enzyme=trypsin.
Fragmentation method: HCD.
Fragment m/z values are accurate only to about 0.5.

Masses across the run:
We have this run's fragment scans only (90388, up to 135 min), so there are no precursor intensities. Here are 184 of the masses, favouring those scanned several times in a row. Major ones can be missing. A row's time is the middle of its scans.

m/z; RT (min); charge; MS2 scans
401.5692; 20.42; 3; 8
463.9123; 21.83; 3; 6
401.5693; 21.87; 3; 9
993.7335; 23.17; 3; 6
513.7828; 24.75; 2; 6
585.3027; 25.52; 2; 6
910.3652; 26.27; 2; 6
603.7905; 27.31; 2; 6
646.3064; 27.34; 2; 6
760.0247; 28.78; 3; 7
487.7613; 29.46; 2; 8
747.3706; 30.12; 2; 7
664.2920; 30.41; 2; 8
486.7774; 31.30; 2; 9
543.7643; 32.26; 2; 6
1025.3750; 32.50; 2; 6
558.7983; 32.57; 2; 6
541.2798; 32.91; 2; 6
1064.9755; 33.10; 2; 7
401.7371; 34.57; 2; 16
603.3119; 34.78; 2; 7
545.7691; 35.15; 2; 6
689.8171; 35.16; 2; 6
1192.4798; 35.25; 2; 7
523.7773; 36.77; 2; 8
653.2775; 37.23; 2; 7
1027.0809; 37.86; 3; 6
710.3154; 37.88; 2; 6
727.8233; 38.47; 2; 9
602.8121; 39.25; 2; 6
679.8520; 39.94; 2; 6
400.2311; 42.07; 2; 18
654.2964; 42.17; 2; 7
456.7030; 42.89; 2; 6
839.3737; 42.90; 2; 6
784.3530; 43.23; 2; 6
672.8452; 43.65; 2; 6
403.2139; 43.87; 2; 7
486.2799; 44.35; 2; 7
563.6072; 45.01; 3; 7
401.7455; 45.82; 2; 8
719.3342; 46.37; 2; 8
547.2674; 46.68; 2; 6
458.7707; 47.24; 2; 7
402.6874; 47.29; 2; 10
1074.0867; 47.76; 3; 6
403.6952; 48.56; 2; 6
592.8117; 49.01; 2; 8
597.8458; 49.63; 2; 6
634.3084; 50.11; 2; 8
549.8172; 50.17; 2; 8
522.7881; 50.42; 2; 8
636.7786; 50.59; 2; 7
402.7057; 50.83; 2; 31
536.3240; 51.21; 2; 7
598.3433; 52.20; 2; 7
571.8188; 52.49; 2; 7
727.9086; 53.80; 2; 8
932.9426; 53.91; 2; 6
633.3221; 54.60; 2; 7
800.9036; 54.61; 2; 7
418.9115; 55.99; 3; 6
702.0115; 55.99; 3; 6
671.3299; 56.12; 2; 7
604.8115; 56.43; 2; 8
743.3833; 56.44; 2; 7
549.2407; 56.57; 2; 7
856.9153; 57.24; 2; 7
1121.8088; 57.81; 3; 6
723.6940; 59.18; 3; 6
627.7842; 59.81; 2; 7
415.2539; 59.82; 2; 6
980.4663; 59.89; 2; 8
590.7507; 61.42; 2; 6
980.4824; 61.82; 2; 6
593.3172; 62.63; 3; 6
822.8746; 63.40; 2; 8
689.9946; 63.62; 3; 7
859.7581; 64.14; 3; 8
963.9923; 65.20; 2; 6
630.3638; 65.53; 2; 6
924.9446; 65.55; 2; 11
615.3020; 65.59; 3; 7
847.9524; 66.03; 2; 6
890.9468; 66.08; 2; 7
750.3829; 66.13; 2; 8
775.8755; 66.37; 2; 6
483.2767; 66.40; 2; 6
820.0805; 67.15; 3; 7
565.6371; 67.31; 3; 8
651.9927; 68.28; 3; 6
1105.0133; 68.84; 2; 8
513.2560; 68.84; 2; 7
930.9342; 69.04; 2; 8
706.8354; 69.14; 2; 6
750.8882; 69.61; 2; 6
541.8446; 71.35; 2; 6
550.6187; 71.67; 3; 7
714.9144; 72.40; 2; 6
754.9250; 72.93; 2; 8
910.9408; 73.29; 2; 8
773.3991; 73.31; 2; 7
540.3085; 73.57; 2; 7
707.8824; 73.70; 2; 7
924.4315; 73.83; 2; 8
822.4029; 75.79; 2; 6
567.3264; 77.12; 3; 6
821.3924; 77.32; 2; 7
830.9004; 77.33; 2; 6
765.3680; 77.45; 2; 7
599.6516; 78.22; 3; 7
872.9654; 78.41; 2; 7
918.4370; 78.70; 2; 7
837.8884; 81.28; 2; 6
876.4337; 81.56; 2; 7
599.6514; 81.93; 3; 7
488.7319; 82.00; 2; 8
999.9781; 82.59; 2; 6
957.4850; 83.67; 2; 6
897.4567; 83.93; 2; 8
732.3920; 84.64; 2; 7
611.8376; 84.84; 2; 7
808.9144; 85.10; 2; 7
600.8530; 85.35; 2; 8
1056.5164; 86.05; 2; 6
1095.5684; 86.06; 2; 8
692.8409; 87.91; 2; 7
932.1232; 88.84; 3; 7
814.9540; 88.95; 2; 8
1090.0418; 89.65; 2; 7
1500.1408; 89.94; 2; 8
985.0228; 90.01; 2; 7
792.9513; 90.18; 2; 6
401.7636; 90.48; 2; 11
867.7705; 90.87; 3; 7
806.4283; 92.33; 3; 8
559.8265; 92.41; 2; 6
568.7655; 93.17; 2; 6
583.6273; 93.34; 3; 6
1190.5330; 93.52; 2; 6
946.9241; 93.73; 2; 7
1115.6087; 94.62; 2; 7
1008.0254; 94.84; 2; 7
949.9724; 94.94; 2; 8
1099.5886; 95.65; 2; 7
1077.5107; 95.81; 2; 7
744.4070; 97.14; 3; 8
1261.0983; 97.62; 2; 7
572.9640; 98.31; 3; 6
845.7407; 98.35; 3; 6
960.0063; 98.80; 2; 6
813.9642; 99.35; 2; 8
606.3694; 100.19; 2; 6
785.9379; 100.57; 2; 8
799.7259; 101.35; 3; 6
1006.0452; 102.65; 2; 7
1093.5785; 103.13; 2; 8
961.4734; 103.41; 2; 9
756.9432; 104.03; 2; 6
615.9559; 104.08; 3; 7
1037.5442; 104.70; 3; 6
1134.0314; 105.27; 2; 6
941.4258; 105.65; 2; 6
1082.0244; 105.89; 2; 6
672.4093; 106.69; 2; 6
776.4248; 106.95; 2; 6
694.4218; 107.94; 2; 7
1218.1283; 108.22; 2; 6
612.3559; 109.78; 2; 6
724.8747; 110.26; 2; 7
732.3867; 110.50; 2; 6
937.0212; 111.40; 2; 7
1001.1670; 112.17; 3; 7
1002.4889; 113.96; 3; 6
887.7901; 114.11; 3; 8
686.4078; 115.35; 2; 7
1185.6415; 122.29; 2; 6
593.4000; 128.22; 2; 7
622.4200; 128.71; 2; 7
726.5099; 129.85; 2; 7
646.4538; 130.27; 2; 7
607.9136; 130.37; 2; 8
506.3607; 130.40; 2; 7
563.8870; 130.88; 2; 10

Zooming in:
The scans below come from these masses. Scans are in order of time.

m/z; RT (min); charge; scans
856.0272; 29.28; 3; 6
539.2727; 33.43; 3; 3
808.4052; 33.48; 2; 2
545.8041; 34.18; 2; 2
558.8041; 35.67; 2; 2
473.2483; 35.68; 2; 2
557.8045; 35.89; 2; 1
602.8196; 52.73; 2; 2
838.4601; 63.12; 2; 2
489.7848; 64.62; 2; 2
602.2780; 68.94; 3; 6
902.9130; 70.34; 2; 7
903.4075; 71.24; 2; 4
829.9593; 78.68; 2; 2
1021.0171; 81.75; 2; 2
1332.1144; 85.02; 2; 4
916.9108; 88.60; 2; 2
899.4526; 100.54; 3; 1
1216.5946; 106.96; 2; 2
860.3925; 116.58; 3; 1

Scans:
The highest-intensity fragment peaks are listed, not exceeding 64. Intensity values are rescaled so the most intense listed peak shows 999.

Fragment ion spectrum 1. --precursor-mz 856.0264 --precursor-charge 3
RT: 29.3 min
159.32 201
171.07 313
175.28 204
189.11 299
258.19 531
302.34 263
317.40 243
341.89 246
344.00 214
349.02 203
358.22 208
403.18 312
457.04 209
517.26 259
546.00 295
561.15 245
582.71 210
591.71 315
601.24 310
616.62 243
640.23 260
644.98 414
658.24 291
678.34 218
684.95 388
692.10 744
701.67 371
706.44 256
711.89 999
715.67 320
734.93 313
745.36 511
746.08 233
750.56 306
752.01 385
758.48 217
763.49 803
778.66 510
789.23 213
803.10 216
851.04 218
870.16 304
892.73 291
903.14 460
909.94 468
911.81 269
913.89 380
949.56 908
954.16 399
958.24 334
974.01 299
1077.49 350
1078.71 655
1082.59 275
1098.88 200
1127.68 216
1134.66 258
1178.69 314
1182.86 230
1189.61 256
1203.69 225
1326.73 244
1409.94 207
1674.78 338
Peptide call: TSSDGSVEHTGDNTTGAGEGDDETVK (0.90)
Identified fragments:
m/z 949.56: y9
m/z 763.49: y7 or b8
m/z 258.19: b3-H2O
m/z 745.36: b15 2+
m/z 1077.49: y11
m/z 1674.78: b18
m/z 1178.69: y12
m/z 189.11: b2
m/z 640.23: y13 2+
m/z 517.26: b6-H2O
m/z 706.44: y6
m/z 1189.61: y24 2+
m/z 678.34: y20 3+

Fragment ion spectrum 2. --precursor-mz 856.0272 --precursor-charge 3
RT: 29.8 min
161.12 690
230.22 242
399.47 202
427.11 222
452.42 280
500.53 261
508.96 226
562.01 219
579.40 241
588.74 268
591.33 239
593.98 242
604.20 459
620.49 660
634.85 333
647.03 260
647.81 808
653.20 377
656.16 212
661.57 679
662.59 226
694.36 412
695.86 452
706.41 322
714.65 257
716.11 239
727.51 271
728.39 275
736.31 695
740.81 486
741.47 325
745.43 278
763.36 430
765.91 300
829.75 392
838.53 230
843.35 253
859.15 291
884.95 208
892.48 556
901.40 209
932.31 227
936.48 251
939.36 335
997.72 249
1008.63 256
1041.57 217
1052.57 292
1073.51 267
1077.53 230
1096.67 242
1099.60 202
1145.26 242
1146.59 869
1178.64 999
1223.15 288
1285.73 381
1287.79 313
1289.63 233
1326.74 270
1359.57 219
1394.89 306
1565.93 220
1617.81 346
Same precursor as scan 1. Shared peaks include that scan's y6, y11 and y12.
Peptide call: TSSDGSVEHTGDNTTGAGEGDDETVK (0.90)
Identified fragments:
m/z 1178.64: y12
m/z 161.12: a2
m/z 892.48: y8
m/z 763.36: b8 or y7
m/z 1617.81: b17
m/z 706.41: y6
m/z 591.33: y5
m/z 1077.53: y11

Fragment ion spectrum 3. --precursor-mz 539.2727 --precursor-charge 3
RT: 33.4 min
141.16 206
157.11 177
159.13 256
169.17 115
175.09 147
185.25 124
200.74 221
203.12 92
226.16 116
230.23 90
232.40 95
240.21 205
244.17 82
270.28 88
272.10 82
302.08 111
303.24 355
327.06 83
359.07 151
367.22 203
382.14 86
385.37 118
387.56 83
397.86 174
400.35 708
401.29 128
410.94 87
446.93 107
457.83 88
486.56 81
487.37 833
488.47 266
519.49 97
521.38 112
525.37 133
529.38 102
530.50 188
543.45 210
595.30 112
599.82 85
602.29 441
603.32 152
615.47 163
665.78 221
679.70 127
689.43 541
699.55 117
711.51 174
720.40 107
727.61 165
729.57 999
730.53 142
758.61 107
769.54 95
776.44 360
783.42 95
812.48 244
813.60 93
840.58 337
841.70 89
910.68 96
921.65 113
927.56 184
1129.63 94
Peptide call: GTEVRPSLSSDSPAGR (0.98)
Identified fragments:
m/z 729.57: y14 2+
m/z 487.37: y5
m/z 400.35: y4
m/z 689.43: y7
m/z 602.29: y6
m/z 776.44: y8
m/z 303.24: y3
m/z 840.58: b8
m/z 488.47: y5 iso1
m/z 159.13: b2
m/z 200.74: y4 2+
m/z 543.45: b5
m/z 141.16: b2-H2O
m/z 927.56: b9
m/z 727.61: b7
m/z 615.47: y12 2+
m/z 603.32: y6 iso1
m/z 175.09: y1
m/z 525.37: b5-H2O
m/z 401.29: y4 iso1
m/z 1129.63: b11
m/z 841.70: b8 iso1

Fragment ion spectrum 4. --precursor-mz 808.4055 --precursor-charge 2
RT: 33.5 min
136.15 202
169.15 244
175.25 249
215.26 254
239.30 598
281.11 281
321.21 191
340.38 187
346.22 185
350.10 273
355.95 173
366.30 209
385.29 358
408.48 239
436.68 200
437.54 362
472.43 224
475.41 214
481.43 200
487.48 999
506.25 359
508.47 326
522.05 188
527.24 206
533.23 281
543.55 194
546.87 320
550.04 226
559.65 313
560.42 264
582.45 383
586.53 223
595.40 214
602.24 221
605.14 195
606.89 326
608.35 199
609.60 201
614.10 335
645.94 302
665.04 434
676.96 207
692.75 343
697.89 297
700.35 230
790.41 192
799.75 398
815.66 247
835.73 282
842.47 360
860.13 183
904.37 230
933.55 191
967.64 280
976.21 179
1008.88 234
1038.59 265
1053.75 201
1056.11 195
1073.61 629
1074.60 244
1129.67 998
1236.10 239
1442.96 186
Same neutral mass as scan 3, in a different charge state and at about the same time. Shared peaks include that scan's b5, b11, y1, y5 and y6.
Peptide call: GTEVRPSLSSDSPAGR (0.98)
Identified fragments:
m/z 487.48: y5
m/z 1129.67: b11
m/z 1073.61: y11
m/z 665.04: y13 2+
m/z 799.75: precursor-H2O 2+
m/z 215.26: y2-NH3
m/z 175.25: y1
m/z 1074.60: y11 iso1
m/z 602.24: y6
m/z 543.55: b5

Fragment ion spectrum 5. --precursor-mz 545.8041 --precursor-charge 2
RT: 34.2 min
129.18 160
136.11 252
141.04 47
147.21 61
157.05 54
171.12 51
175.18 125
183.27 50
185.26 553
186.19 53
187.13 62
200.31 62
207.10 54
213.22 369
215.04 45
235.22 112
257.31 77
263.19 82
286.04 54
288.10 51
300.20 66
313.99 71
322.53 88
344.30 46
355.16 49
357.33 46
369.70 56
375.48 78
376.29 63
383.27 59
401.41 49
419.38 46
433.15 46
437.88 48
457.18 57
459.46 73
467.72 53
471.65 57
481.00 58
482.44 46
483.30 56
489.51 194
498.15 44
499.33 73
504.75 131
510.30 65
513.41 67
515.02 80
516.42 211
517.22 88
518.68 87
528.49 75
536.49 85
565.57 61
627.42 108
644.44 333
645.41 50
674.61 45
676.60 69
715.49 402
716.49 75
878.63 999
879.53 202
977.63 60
Peptide call: LVYAQGQGVR (0.99)
Identified fragments:
m/z 878.63: y8
m/z 185.26: a2
m/z 715.49: y7
m/z 213.22: b2
m/z 644.44: y6
m/z 136.11: imm(Y)
m/z 516.42: y5
m/z 879.53: y8 iso1
m/z 489.51: y9 2+
m/z 175.18: y1
m/z 627.42: y6-NH3
m/z 517.22: y5 iso1
m/z 257.31: y2-NH3
m/z 716.49: y7 iso1
m/z 459.46: y4
m/z 499.33: y5-NH3
m/z 376.29: b3
m/z 977.63: y9
m/z 645.41: y6 iso1
m/z 419.38: a4

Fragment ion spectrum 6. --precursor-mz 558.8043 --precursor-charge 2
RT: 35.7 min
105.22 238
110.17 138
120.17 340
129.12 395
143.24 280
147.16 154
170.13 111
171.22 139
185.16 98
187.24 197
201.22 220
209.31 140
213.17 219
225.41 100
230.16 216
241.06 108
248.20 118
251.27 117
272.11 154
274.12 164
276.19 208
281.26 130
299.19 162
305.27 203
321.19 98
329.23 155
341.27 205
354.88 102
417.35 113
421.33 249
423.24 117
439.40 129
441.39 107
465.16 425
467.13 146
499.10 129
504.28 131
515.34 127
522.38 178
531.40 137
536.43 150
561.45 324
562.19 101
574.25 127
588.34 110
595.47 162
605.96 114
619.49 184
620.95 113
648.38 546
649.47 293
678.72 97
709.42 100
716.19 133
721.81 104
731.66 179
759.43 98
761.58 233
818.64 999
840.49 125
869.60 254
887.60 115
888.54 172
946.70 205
Peptide call: AVQGISGEVTR (0.99)
Identified fragments:
m/z 818.64: y8
m/z 648.38: y6
m/z 465.16: y9-H2O 2+
m/z 561.45: y5
m/z 649.47: y6 iso1
m/z 143.24: a2
m/z 761.58: y7
m/z 276.19: y2
m/z 946.70: y9
m/z 595.47: b7-H2O
m/z 299.19: b3
m/z 171.22: b2
m/z 504.28: y4
m/z 281.26: b3-H2O or y5 2+

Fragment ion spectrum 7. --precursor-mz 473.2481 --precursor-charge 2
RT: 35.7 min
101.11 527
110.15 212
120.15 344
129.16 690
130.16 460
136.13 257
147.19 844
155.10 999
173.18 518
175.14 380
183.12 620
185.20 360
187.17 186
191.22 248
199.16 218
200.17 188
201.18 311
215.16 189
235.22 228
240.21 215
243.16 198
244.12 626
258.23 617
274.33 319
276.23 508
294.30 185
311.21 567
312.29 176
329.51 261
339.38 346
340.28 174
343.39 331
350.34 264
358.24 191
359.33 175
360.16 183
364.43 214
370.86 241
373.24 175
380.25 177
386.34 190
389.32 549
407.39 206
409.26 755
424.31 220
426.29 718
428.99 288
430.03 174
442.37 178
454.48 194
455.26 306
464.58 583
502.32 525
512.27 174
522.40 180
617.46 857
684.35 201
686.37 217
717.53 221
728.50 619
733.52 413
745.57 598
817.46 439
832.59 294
Peptide call: EAQDLLEK (0.99)
Identified fragments:
m/z 617.46: y5
m/z 147.19: y1
m/z 129.16: y1-H2O
m/z 183.12: b2-H2O
m/z 745.57: y6
m/z 464.58: precursor-H2O 2+
m/z 311.21: b3-H2O
m/z 389.32: y3
m/z 502.32: y4
m/z 173.18: a2
m/z 276.23: y2
m/z 201.18: b2
m/z 373.24: y6 2+

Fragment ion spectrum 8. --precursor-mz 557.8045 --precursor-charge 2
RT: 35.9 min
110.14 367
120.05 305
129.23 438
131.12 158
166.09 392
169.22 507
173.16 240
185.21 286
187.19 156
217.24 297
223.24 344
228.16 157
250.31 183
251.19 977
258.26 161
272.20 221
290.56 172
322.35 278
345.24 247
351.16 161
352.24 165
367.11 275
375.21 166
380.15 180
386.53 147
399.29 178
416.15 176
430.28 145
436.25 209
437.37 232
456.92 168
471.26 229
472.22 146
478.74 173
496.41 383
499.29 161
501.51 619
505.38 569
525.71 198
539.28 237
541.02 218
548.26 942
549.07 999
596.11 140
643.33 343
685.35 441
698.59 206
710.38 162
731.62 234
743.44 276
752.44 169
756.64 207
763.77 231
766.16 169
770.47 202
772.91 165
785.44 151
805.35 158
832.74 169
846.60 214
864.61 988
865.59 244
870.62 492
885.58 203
Peptide call: LHTYALSGPR (0.95)
Identified fragments:
m/z 549.07: precursor-H2O 2+
m/z 864.61: y8
m/z 251.19: b2
m/z 501.51: y9 2+
m/z 110.14: imm(H)
m/z 223.24: a2
m/z 865.59: y8 iso1
m/z 272.20: y2
m/z 399.29: y4-NH3
m/z 416.15: y4
m/z 352.24: b3

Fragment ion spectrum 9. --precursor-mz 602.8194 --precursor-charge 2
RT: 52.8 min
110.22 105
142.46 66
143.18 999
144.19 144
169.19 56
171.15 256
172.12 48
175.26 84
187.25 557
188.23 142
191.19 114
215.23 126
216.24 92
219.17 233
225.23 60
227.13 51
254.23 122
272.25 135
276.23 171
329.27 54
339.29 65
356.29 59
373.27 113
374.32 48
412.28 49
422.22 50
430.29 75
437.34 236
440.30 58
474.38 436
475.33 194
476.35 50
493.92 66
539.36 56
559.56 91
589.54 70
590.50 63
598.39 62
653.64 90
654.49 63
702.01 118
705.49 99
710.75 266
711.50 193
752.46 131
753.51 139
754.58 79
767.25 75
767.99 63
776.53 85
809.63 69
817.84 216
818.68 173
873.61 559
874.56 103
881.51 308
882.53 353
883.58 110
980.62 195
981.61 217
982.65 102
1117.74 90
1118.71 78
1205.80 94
Peptide call: AFLPASQVDTR (0.90)
Identified fragments:
m/z 873.61: y8
m/z 437.34: y8 2+
m/z 219.17: b2
m/z 276.23: y2
m/z 191.19: a2
m/z 373.27: y3-H2O
m/z 874.56: y8 iso1
m/z 705.49: y6
m/z 776.53: y7
m/z 175.26: y1
m/z 493.92: y9 2+
m/z 412.28: b4-NH3

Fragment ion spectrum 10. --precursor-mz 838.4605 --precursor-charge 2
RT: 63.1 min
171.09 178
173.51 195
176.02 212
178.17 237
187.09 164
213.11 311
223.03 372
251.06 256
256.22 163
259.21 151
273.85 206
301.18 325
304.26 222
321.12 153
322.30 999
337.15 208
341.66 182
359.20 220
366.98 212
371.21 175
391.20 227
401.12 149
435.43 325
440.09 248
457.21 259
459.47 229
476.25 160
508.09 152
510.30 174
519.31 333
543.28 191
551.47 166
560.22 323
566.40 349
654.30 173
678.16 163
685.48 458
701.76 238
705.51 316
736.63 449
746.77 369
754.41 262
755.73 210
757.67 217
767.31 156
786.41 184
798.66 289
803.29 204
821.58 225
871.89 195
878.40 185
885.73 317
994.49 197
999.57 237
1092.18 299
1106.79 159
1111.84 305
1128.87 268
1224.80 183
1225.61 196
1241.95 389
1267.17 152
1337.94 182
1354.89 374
Peptide call: AIHIIENSLPENAVR (0.99)
Identified fragments:
m/z 322.30: b3
m/z 685.48: y6
m/z 1241.95: y11
m/z 1354.89: y12
m/z 746.77: y13 2+
m/z 435.43: b4
m/z 885.73: y8
m/z 798.66: y7
m/z 1128.87: y10
m/z 440.09: b8 2+
m/z 999.57: y9
m/z 459.47: y4
m/z 304.26: b3-H2O
m/z 803.29: y14 2+
m/z 1224.80: y11-NH3
m/z 1337.94: y12-NH3
m/z 256.22: y2-H2O
m/z 678.16: y12 2+

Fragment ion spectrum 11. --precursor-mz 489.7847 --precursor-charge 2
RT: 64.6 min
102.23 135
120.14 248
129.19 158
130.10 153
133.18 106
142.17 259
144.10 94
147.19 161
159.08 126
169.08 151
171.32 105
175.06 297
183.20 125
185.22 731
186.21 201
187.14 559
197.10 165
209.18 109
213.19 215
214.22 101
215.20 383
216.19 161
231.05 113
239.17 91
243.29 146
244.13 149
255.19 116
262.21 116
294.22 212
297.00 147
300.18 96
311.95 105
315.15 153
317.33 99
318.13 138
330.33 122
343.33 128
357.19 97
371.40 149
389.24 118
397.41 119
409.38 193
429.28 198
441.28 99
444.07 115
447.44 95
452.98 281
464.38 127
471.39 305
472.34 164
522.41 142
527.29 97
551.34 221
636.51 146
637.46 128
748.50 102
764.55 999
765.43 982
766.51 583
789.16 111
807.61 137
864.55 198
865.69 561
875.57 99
Peptide call: LTGGVSGLFK (0.99)
Identified fragments:
m/z 764.55: y8
m/z 865.69: y9
m/z 187.14: a2
m/z 215.20: b2
m/z 120.14: imm(F)
m/z 551.34: y5
m/z 294.22: y2
m/z 197.10: b2-H2O
m/z 147.19: y1
m/z 129.19: y1-H2O
m/z 244.13: a3
m/z 464.38: y4

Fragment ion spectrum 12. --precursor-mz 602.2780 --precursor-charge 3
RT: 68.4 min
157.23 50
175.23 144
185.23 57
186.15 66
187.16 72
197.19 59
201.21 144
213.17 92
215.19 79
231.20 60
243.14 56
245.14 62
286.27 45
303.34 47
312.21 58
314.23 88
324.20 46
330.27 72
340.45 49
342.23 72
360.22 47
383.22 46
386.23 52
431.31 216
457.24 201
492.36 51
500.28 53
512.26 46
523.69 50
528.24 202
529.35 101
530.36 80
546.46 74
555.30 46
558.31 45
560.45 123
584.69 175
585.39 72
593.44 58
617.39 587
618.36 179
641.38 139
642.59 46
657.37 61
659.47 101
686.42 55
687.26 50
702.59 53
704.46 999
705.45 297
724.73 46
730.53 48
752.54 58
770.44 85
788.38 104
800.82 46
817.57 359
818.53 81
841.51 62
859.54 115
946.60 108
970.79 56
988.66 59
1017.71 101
Peptide call: ETEDALEAEISGENAAR (0.99)
Identified fragments:
m/z 704.46: y7
m/z 617.39: y6
m/z 817.57: y8
m/z 705.45: y7 iso1
m/z 431.31: y4
m/z 528.24: b5-H2O
m/z 457.24: b4-H2O
m/z 618.36: y6 iso1
m/z 175.23: y1
m/z 641.38: b6-H2O
m/z 560.45: y5
m/z 859.54: b8
m/z 946.60: y9
m/z 788.38: b7
m/z 659.47: b6
m/z 1017.71: y10
m/z 213.17: b2-H2O
m/z 770.44: b7-H2O
m/z 818.53: y8 iso1
m/z 546.46: b5
m/z 342.23: b3-H2O
m/z 841.51: b8-H2O
m/z 231.20: b2
m/z 988.66: b9
m/z 686.42: y7-H2O
m/z 157.23: y1-H2O
m/z 360.22: b3

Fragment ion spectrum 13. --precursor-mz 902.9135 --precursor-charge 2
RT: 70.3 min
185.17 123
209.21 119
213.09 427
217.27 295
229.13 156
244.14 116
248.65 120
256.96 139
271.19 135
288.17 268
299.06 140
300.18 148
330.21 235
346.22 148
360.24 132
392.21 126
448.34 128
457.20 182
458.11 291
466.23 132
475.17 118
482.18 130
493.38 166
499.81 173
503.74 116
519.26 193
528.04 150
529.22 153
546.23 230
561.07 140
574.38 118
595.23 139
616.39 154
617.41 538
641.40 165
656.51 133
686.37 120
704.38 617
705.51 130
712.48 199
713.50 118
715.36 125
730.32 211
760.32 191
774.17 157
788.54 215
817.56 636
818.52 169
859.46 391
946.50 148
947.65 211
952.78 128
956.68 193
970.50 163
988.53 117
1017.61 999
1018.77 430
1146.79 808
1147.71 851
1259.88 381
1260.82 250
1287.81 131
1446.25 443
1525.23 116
Same neutral mass as scan 12, in a different charge state, but 2 min later. The peaks in common include scan 12's b7, b8, b9, y6, y7, y8, y9 and y10.
Peptide call: ETEDALEAEISGENAAR (0.99)
Identified fragments:
m/z 1017.61: y10
m/z 1146.79: y11
m/z 817.56: y8
m/z 704.38: y7
m/z 617.41: y6
m/z 1018.77: y10 iso1
m/z 213.09: b2-H2O
m/z 859.46: b8
m/z 1259.88: y12
m/z 1260.82: y12 iso1
m/z 546.23: b5
m/z 788.54: b7
m/z 760.32: a7
m/z 457.20: b4-H2O
m/z 818.52: y8 iso1
m/z 641.40: b6-H2O
m/z 970.50: b9-H2O
m/z 300.18: y3-NH3
m/z 946.50: y9
m/z 360.24: b3
m/z 705.51: y7 iso1
m/z 686.37: y7-H2O
m/z 475.17: b4
m/z 988.53: b9

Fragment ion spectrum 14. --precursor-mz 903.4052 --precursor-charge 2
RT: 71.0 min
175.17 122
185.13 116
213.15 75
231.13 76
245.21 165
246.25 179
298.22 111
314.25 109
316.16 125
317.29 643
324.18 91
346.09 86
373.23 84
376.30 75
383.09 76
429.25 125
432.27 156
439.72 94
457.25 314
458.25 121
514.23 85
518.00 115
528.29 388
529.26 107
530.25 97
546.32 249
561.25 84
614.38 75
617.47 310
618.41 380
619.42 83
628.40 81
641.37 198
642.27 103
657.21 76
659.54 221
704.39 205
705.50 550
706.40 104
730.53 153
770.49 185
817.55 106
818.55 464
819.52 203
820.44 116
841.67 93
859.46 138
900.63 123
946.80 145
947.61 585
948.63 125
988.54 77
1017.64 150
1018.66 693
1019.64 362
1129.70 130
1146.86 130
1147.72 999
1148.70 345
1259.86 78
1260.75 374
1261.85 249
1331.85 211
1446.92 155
Relative to scan 13, the neutral mass is about 0.98 Da heavier. Recurring here: that scan's b5, b8 and b9.
Peptide call: ETEDALEAEISGEN[Deamidated]AAR (0.99)
Identified fragments:
m/z 1147.72: y11
m/z 1018.66: y10
m/z 317.29: y3
m/z 947.61: y9
m/z 705.50: y7
m/z 818.55: y8
m/z 528.29: b5-H2O
m/z 618.41: y6
m/z 1260.75: y12
m/z 1019.64: y10 iso1
m/z 1148.70: y11 iso1
m/z 457.25: b4-H2O
m/z 1261.85: y12 iso1
m/z 546.32: b5
m/z 659.54: b6
m/z 1331.85: y13
m/z 819.52: y8 iso1
m/z 641.37: b6-H2O
m/z 770.49: b7-H2O
m/z 246.25: y2
m/z 432.27: y4
m/z 1446.92: y14
m/z 859.46: b8
m/z 1129.70: y11-H2O
m/z 948.63: y9 iso1
m/z 175.17: y1
m/z 458.25: b4-H2O iso1
m/z 529.26: b5-H2O iso1
m/z 706.40: y7 iso1
m/z 642.27: b6-H2O iso1
m/z 619.42: y6 iso1
m/z 988.54: b9
m/z 231.13: b2
m/z 213.15: b2-H2O

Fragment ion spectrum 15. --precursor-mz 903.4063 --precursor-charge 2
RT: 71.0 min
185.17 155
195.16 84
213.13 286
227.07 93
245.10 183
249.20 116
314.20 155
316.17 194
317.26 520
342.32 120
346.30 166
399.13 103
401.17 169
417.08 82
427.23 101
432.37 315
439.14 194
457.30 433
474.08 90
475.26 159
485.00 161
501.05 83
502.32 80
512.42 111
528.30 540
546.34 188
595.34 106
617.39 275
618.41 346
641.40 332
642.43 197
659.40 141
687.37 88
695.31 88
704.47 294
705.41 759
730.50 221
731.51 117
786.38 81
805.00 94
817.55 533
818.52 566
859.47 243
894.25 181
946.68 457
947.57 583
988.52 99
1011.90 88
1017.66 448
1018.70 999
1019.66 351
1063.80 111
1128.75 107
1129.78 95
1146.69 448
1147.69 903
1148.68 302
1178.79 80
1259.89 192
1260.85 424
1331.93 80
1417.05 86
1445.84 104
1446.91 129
The same precursor as scan 14 and at about the same time. The peaks in common include scan 14's y6, y7, y8, y9, y10, y11, y12 and y14.
Peptide call: ETEDALEAEISGEN[Deamidated]AAR (0.98)
Identified fragments:
m/z 1018.70: y10
m/z 1147.69: y11
m/z 705.41: y7
m/z 947.57: y9
m/z 818.52: y8
m/z 528.30: b5-H2O
m/z 317.26: y3
m/z 457.30: b4-H2O
m/z 1260.85: y12
m/z 1019.66: y10 iso1
m/z 618.41: y6
m/z 641.40: b6-H2O
m/z 432.37: y4
m/z 1148.68: y11 iso1
m/z 213.13: b2-H2O
m/z 859.47: b8
m/z 546.34: b5
m/z 475.26: b4
m/z 659.40: b6
m/z 1446.91: y14
m/z 342.32: b3-H2O
m/z 988.52: b9
m/z 687.37: y7-H2O
m/z 501.05: y10-H2O 2+

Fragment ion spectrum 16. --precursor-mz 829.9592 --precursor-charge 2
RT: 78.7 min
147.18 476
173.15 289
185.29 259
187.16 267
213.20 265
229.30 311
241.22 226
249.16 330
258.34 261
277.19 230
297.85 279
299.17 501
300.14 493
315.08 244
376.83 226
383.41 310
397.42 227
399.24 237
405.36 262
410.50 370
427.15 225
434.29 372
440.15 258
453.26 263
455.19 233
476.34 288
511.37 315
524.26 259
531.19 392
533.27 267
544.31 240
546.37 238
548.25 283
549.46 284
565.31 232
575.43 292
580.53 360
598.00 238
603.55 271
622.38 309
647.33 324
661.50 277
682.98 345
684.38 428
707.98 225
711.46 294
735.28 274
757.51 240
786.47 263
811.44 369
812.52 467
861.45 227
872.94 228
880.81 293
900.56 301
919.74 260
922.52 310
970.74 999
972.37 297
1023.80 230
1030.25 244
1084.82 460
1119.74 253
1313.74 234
Peptide call: IYQGLNPGGALVLSEK (0.99)
Identified fragments:
m/z 970.74: y10
m/z 147.18: y1
m/z 1084.82: y11
m/z 249.16: a2
m/z 900.56: b9
m/z 575.43: b5 or y5
m/z 476.34: y4
m/z 661.50: a6
m/z 786.47: b7
m/z 405.36: b3
m/z 258.34: y2-H2O
m/z 277.19: b2

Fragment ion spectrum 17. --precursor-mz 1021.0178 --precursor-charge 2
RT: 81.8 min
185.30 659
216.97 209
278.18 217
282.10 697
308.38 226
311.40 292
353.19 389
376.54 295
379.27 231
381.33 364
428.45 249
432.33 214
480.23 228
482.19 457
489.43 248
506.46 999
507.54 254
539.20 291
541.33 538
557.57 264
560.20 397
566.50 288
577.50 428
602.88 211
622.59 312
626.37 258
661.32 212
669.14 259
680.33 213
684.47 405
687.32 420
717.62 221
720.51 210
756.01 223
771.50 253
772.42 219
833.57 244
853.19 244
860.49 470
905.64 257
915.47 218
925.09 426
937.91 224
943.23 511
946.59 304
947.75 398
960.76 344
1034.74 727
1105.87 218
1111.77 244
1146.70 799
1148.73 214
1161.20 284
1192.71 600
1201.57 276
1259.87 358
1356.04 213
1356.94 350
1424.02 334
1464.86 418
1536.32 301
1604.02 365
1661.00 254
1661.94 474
Peptide call: APIVGTFYSASSPDAAPYVK (0.99)
Identified fragments:
m/z 506.46: y4
m/z 1034.74: y10
m/z 282.10: b3
m/z 1192.71: y12
m/z 860.49: y8
m/z 577.50: y5
m/z 1464.86: b15
m/z 947.75: y9
m/z 1604.02: y15
m/z 381.33: b4
m/z 507.54: y4 iso1
m/z 1661.00: y16
m/z 489.43: y4-NH3
m/z 1105.87: y11

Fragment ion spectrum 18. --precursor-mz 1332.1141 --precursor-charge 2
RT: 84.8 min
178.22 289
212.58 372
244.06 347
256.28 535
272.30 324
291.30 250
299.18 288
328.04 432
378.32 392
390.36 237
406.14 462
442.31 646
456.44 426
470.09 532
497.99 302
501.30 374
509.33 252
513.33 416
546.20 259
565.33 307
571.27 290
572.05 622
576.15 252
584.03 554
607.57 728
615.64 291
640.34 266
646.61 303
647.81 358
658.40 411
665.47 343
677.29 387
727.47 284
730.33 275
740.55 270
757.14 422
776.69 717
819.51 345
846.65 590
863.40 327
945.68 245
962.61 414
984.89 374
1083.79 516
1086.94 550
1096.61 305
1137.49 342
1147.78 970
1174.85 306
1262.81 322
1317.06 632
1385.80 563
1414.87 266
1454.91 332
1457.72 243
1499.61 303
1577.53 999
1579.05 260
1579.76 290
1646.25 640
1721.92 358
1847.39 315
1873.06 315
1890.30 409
Peptide call: EEFLADNPGIDAEDANVQQFNAQK (0.90)
Identified fragments:
m/z 1147.78: y10
m/z 607.57: y5
m/z 442.31: y4-H2O
m/z 406.14: b3
m/z 962.61: y8
m/z 378.32: a3
m/z 501.30: b4-H2O
m/z 819.51: b7
m/z 863.40: y7
m/z 1262.81: y11
m/z 945.68: y8-NH3 or a9

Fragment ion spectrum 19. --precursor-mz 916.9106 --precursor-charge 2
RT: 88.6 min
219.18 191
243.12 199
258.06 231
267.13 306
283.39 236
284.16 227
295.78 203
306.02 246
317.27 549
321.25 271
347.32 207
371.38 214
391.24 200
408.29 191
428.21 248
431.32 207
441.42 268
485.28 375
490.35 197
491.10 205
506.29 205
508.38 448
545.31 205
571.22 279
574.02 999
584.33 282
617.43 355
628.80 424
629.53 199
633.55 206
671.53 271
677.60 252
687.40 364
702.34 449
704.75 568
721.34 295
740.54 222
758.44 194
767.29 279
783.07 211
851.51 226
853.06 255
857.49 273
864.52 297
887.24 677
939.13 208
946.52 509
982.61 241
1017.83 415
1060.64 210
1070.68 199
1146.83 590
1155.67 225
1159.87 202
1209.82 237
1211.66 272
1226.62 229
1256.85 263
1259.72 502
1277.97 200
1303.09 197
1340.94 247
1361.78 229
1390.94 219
Relative to scan 13, this peptide measures about 27.99 Da heavier. Shared peaks include scan 13's y6, y9, y10, y11 and y12. Moved by the same mass: that scan's b8 to 887.24.
Peptide call: [Formyl]-ETEDALEAEISGENAAR (0.75)
Identified fragments:
m/z 574.02: y11 2+
m/z 887.24: b8
m/z 1146.83: y11
m/z 317.27: y3
m/z 946.52: y9
m/z 1259.72: y12
m/z 1017.83: y10
m/z 485.28: b4-H2O
m/z 687.40: b6
m/z 617.43: y6
m/z 431.32: y4

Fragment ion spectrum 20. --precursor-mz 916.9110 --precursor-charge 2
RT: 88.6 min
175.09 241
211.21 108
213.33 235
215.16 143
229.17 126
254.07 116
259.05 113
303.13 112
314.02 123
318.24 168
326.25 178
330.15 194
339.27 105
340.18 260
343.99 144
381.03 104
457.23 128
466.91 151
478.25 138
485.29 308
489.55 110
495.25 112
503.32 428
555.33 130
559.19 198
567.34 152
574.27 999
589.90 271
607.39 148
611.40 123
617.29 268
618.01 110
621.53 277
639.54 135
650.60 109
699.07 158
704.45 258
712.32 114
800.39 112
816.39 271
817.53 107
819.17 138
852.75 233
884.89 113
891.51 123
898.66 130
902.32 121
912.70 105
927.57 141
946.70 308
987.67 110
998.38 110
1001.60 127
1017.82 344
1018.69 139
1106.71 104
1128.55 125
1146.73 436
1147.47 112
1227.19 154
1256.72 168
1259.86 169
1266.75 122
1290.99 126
Relative to scan 13, the neutral mass is about 27.99 Da heavier. Recurring here: that scan's y6, y7, y9, y10, y11 and y12. Moved by the same mass: that scan's b4 to 503.32, b5 to 574.27, b7 to 816.39.
Peptide call: [Formyl]-ETEDALEAEISGENAAR (0.90)
Identified fragments:
m/z 574.27: b5
m/z 1146.73: y11
m/z 503.32: b4
m/z 1017.82: y10
m/z 946.70: y9
m/z 485.29: b4-H2O
m/z 816.39: b7
m/z 617.29: y6
m/z 704.45: y7
m/z 175.09: y1
m/z 1259.86: y12
m/z 1018.69: y10 iso1
m/z 229.17: y2-NH3
m/z 259.05: b2
m/z 998.38: b9-H2O

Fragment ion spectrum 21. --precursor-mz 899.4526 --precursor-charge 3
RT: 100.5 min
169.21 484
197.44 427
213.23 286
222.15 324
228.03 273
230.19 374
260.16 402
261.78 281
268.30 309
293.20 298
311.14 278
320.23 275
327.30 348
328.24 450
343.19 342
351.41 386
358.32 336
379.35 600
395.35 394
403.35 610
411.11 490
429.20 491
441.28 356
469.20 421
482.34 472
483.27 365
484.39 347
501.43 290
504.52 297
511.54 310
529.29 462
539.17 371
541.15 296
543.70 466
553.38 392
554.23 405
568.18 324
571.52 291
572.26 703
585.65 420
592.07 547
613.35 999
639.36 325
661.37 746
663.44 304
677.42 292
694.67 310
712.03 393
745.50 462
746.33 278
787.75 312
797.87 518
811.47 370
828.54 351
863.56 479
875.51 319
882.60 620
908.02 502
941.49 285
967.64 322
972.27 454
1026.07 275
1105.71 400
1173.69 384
Peptide call: unassigned

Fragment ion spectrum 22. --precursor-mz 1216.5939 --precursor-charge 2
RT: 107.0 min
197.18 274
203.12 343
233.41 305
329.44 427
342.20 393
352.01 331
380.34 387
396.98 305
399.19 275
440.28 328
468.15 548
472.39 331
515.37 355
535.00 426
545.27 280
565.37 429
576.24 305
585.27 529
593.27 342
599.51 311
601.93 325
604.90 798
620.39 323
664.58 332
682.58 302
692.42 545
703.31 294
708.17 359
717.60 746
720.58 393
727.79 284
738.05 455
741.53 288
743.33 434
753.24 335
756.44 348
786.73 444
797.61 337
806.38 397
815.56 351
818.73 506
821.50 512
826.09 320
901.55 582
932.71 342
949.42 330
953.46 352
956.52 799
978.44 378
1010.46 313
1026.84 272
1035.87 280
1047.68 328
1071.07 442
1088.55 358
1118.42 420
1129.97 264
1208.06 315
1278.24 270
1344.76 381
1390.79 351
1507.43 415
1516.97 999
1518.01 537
Peptide call: TTNAAGESALGDLIADSQLAATADR (0.90)
Identified fragments:
m/z 1516.97: y15
m/z 956.52: b11-NH3
m/z 717.60: y7
m/z 1518.01: y15 iso1
m/z 1118.42: y11
m/z 1344.76: y13
m/z 1088.55: b12
m/z 815.56: y16 2+
m/z 203.12: b2
m/z 932.71: y9
m/z 1047.68: y10
m/z 1208.06: precursor-H2O 2+

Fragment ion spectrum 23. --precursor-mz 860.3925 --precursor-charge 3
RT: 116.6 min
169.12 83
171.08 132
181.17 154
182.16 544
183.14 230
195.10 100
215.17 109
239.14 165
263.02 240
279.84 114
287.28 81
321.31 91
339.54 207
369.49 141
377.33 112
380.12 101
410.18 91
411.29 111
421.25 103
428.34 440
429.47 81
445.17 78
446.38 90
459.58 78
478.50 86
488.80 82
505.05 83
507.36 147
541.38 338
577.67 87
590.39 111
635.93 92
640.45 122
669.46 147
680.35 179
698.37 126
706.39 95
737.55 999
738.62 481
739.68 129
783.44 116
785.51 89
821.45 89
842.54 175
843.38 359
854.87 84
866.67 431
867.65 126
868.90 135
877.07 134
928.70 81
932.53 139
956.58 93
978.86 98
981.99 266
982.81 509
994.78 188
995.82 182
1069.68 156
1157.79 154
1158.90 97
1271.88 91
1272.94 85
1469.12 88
Peptide call: unassigned

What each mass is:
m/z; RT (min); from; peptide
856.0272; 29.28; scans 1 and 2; TSSDGSVEHTGDNTTGAGEGDDETVK
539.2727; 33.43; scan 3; GTEVRPSLSSDSPAGR
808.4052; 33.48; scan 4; GTEVRPSLSSDSPAGR
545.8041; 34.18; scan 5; LVYAQGQGVR
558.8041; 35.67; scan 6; AVQGISGEVTR
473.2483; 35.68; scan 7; EAQDLLEK
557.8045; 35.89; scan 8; LHTYALSGPR
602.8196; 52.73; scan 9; AFLPASQVDTR
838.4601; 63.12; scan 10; AIHIIENSLPENAVR
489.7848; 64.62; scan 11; LTGGVSGLFK
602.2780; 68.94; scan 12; ETEDALEAEISGENAAR
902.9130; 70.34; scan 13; ETEDALEAEISGENAAR
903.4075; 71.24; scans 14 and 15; ETEDALEAEISGEN[Deamidated]AAR
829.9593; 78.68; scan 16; IYQGLNPGGALVLSEK
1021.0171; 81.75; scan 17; APIVGTFYSASSPDAAPYVK
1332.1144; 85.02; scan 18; EEFLADNPGIDAEDANVQQFNAQK
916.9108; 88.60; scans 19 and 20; [Formyl]-ETEDALEAEISGENAAR
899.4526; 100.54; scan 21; unknown
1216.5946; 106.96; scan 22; TTNAAGESALGDLIADSQLAATADR
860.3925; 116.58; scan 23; unknown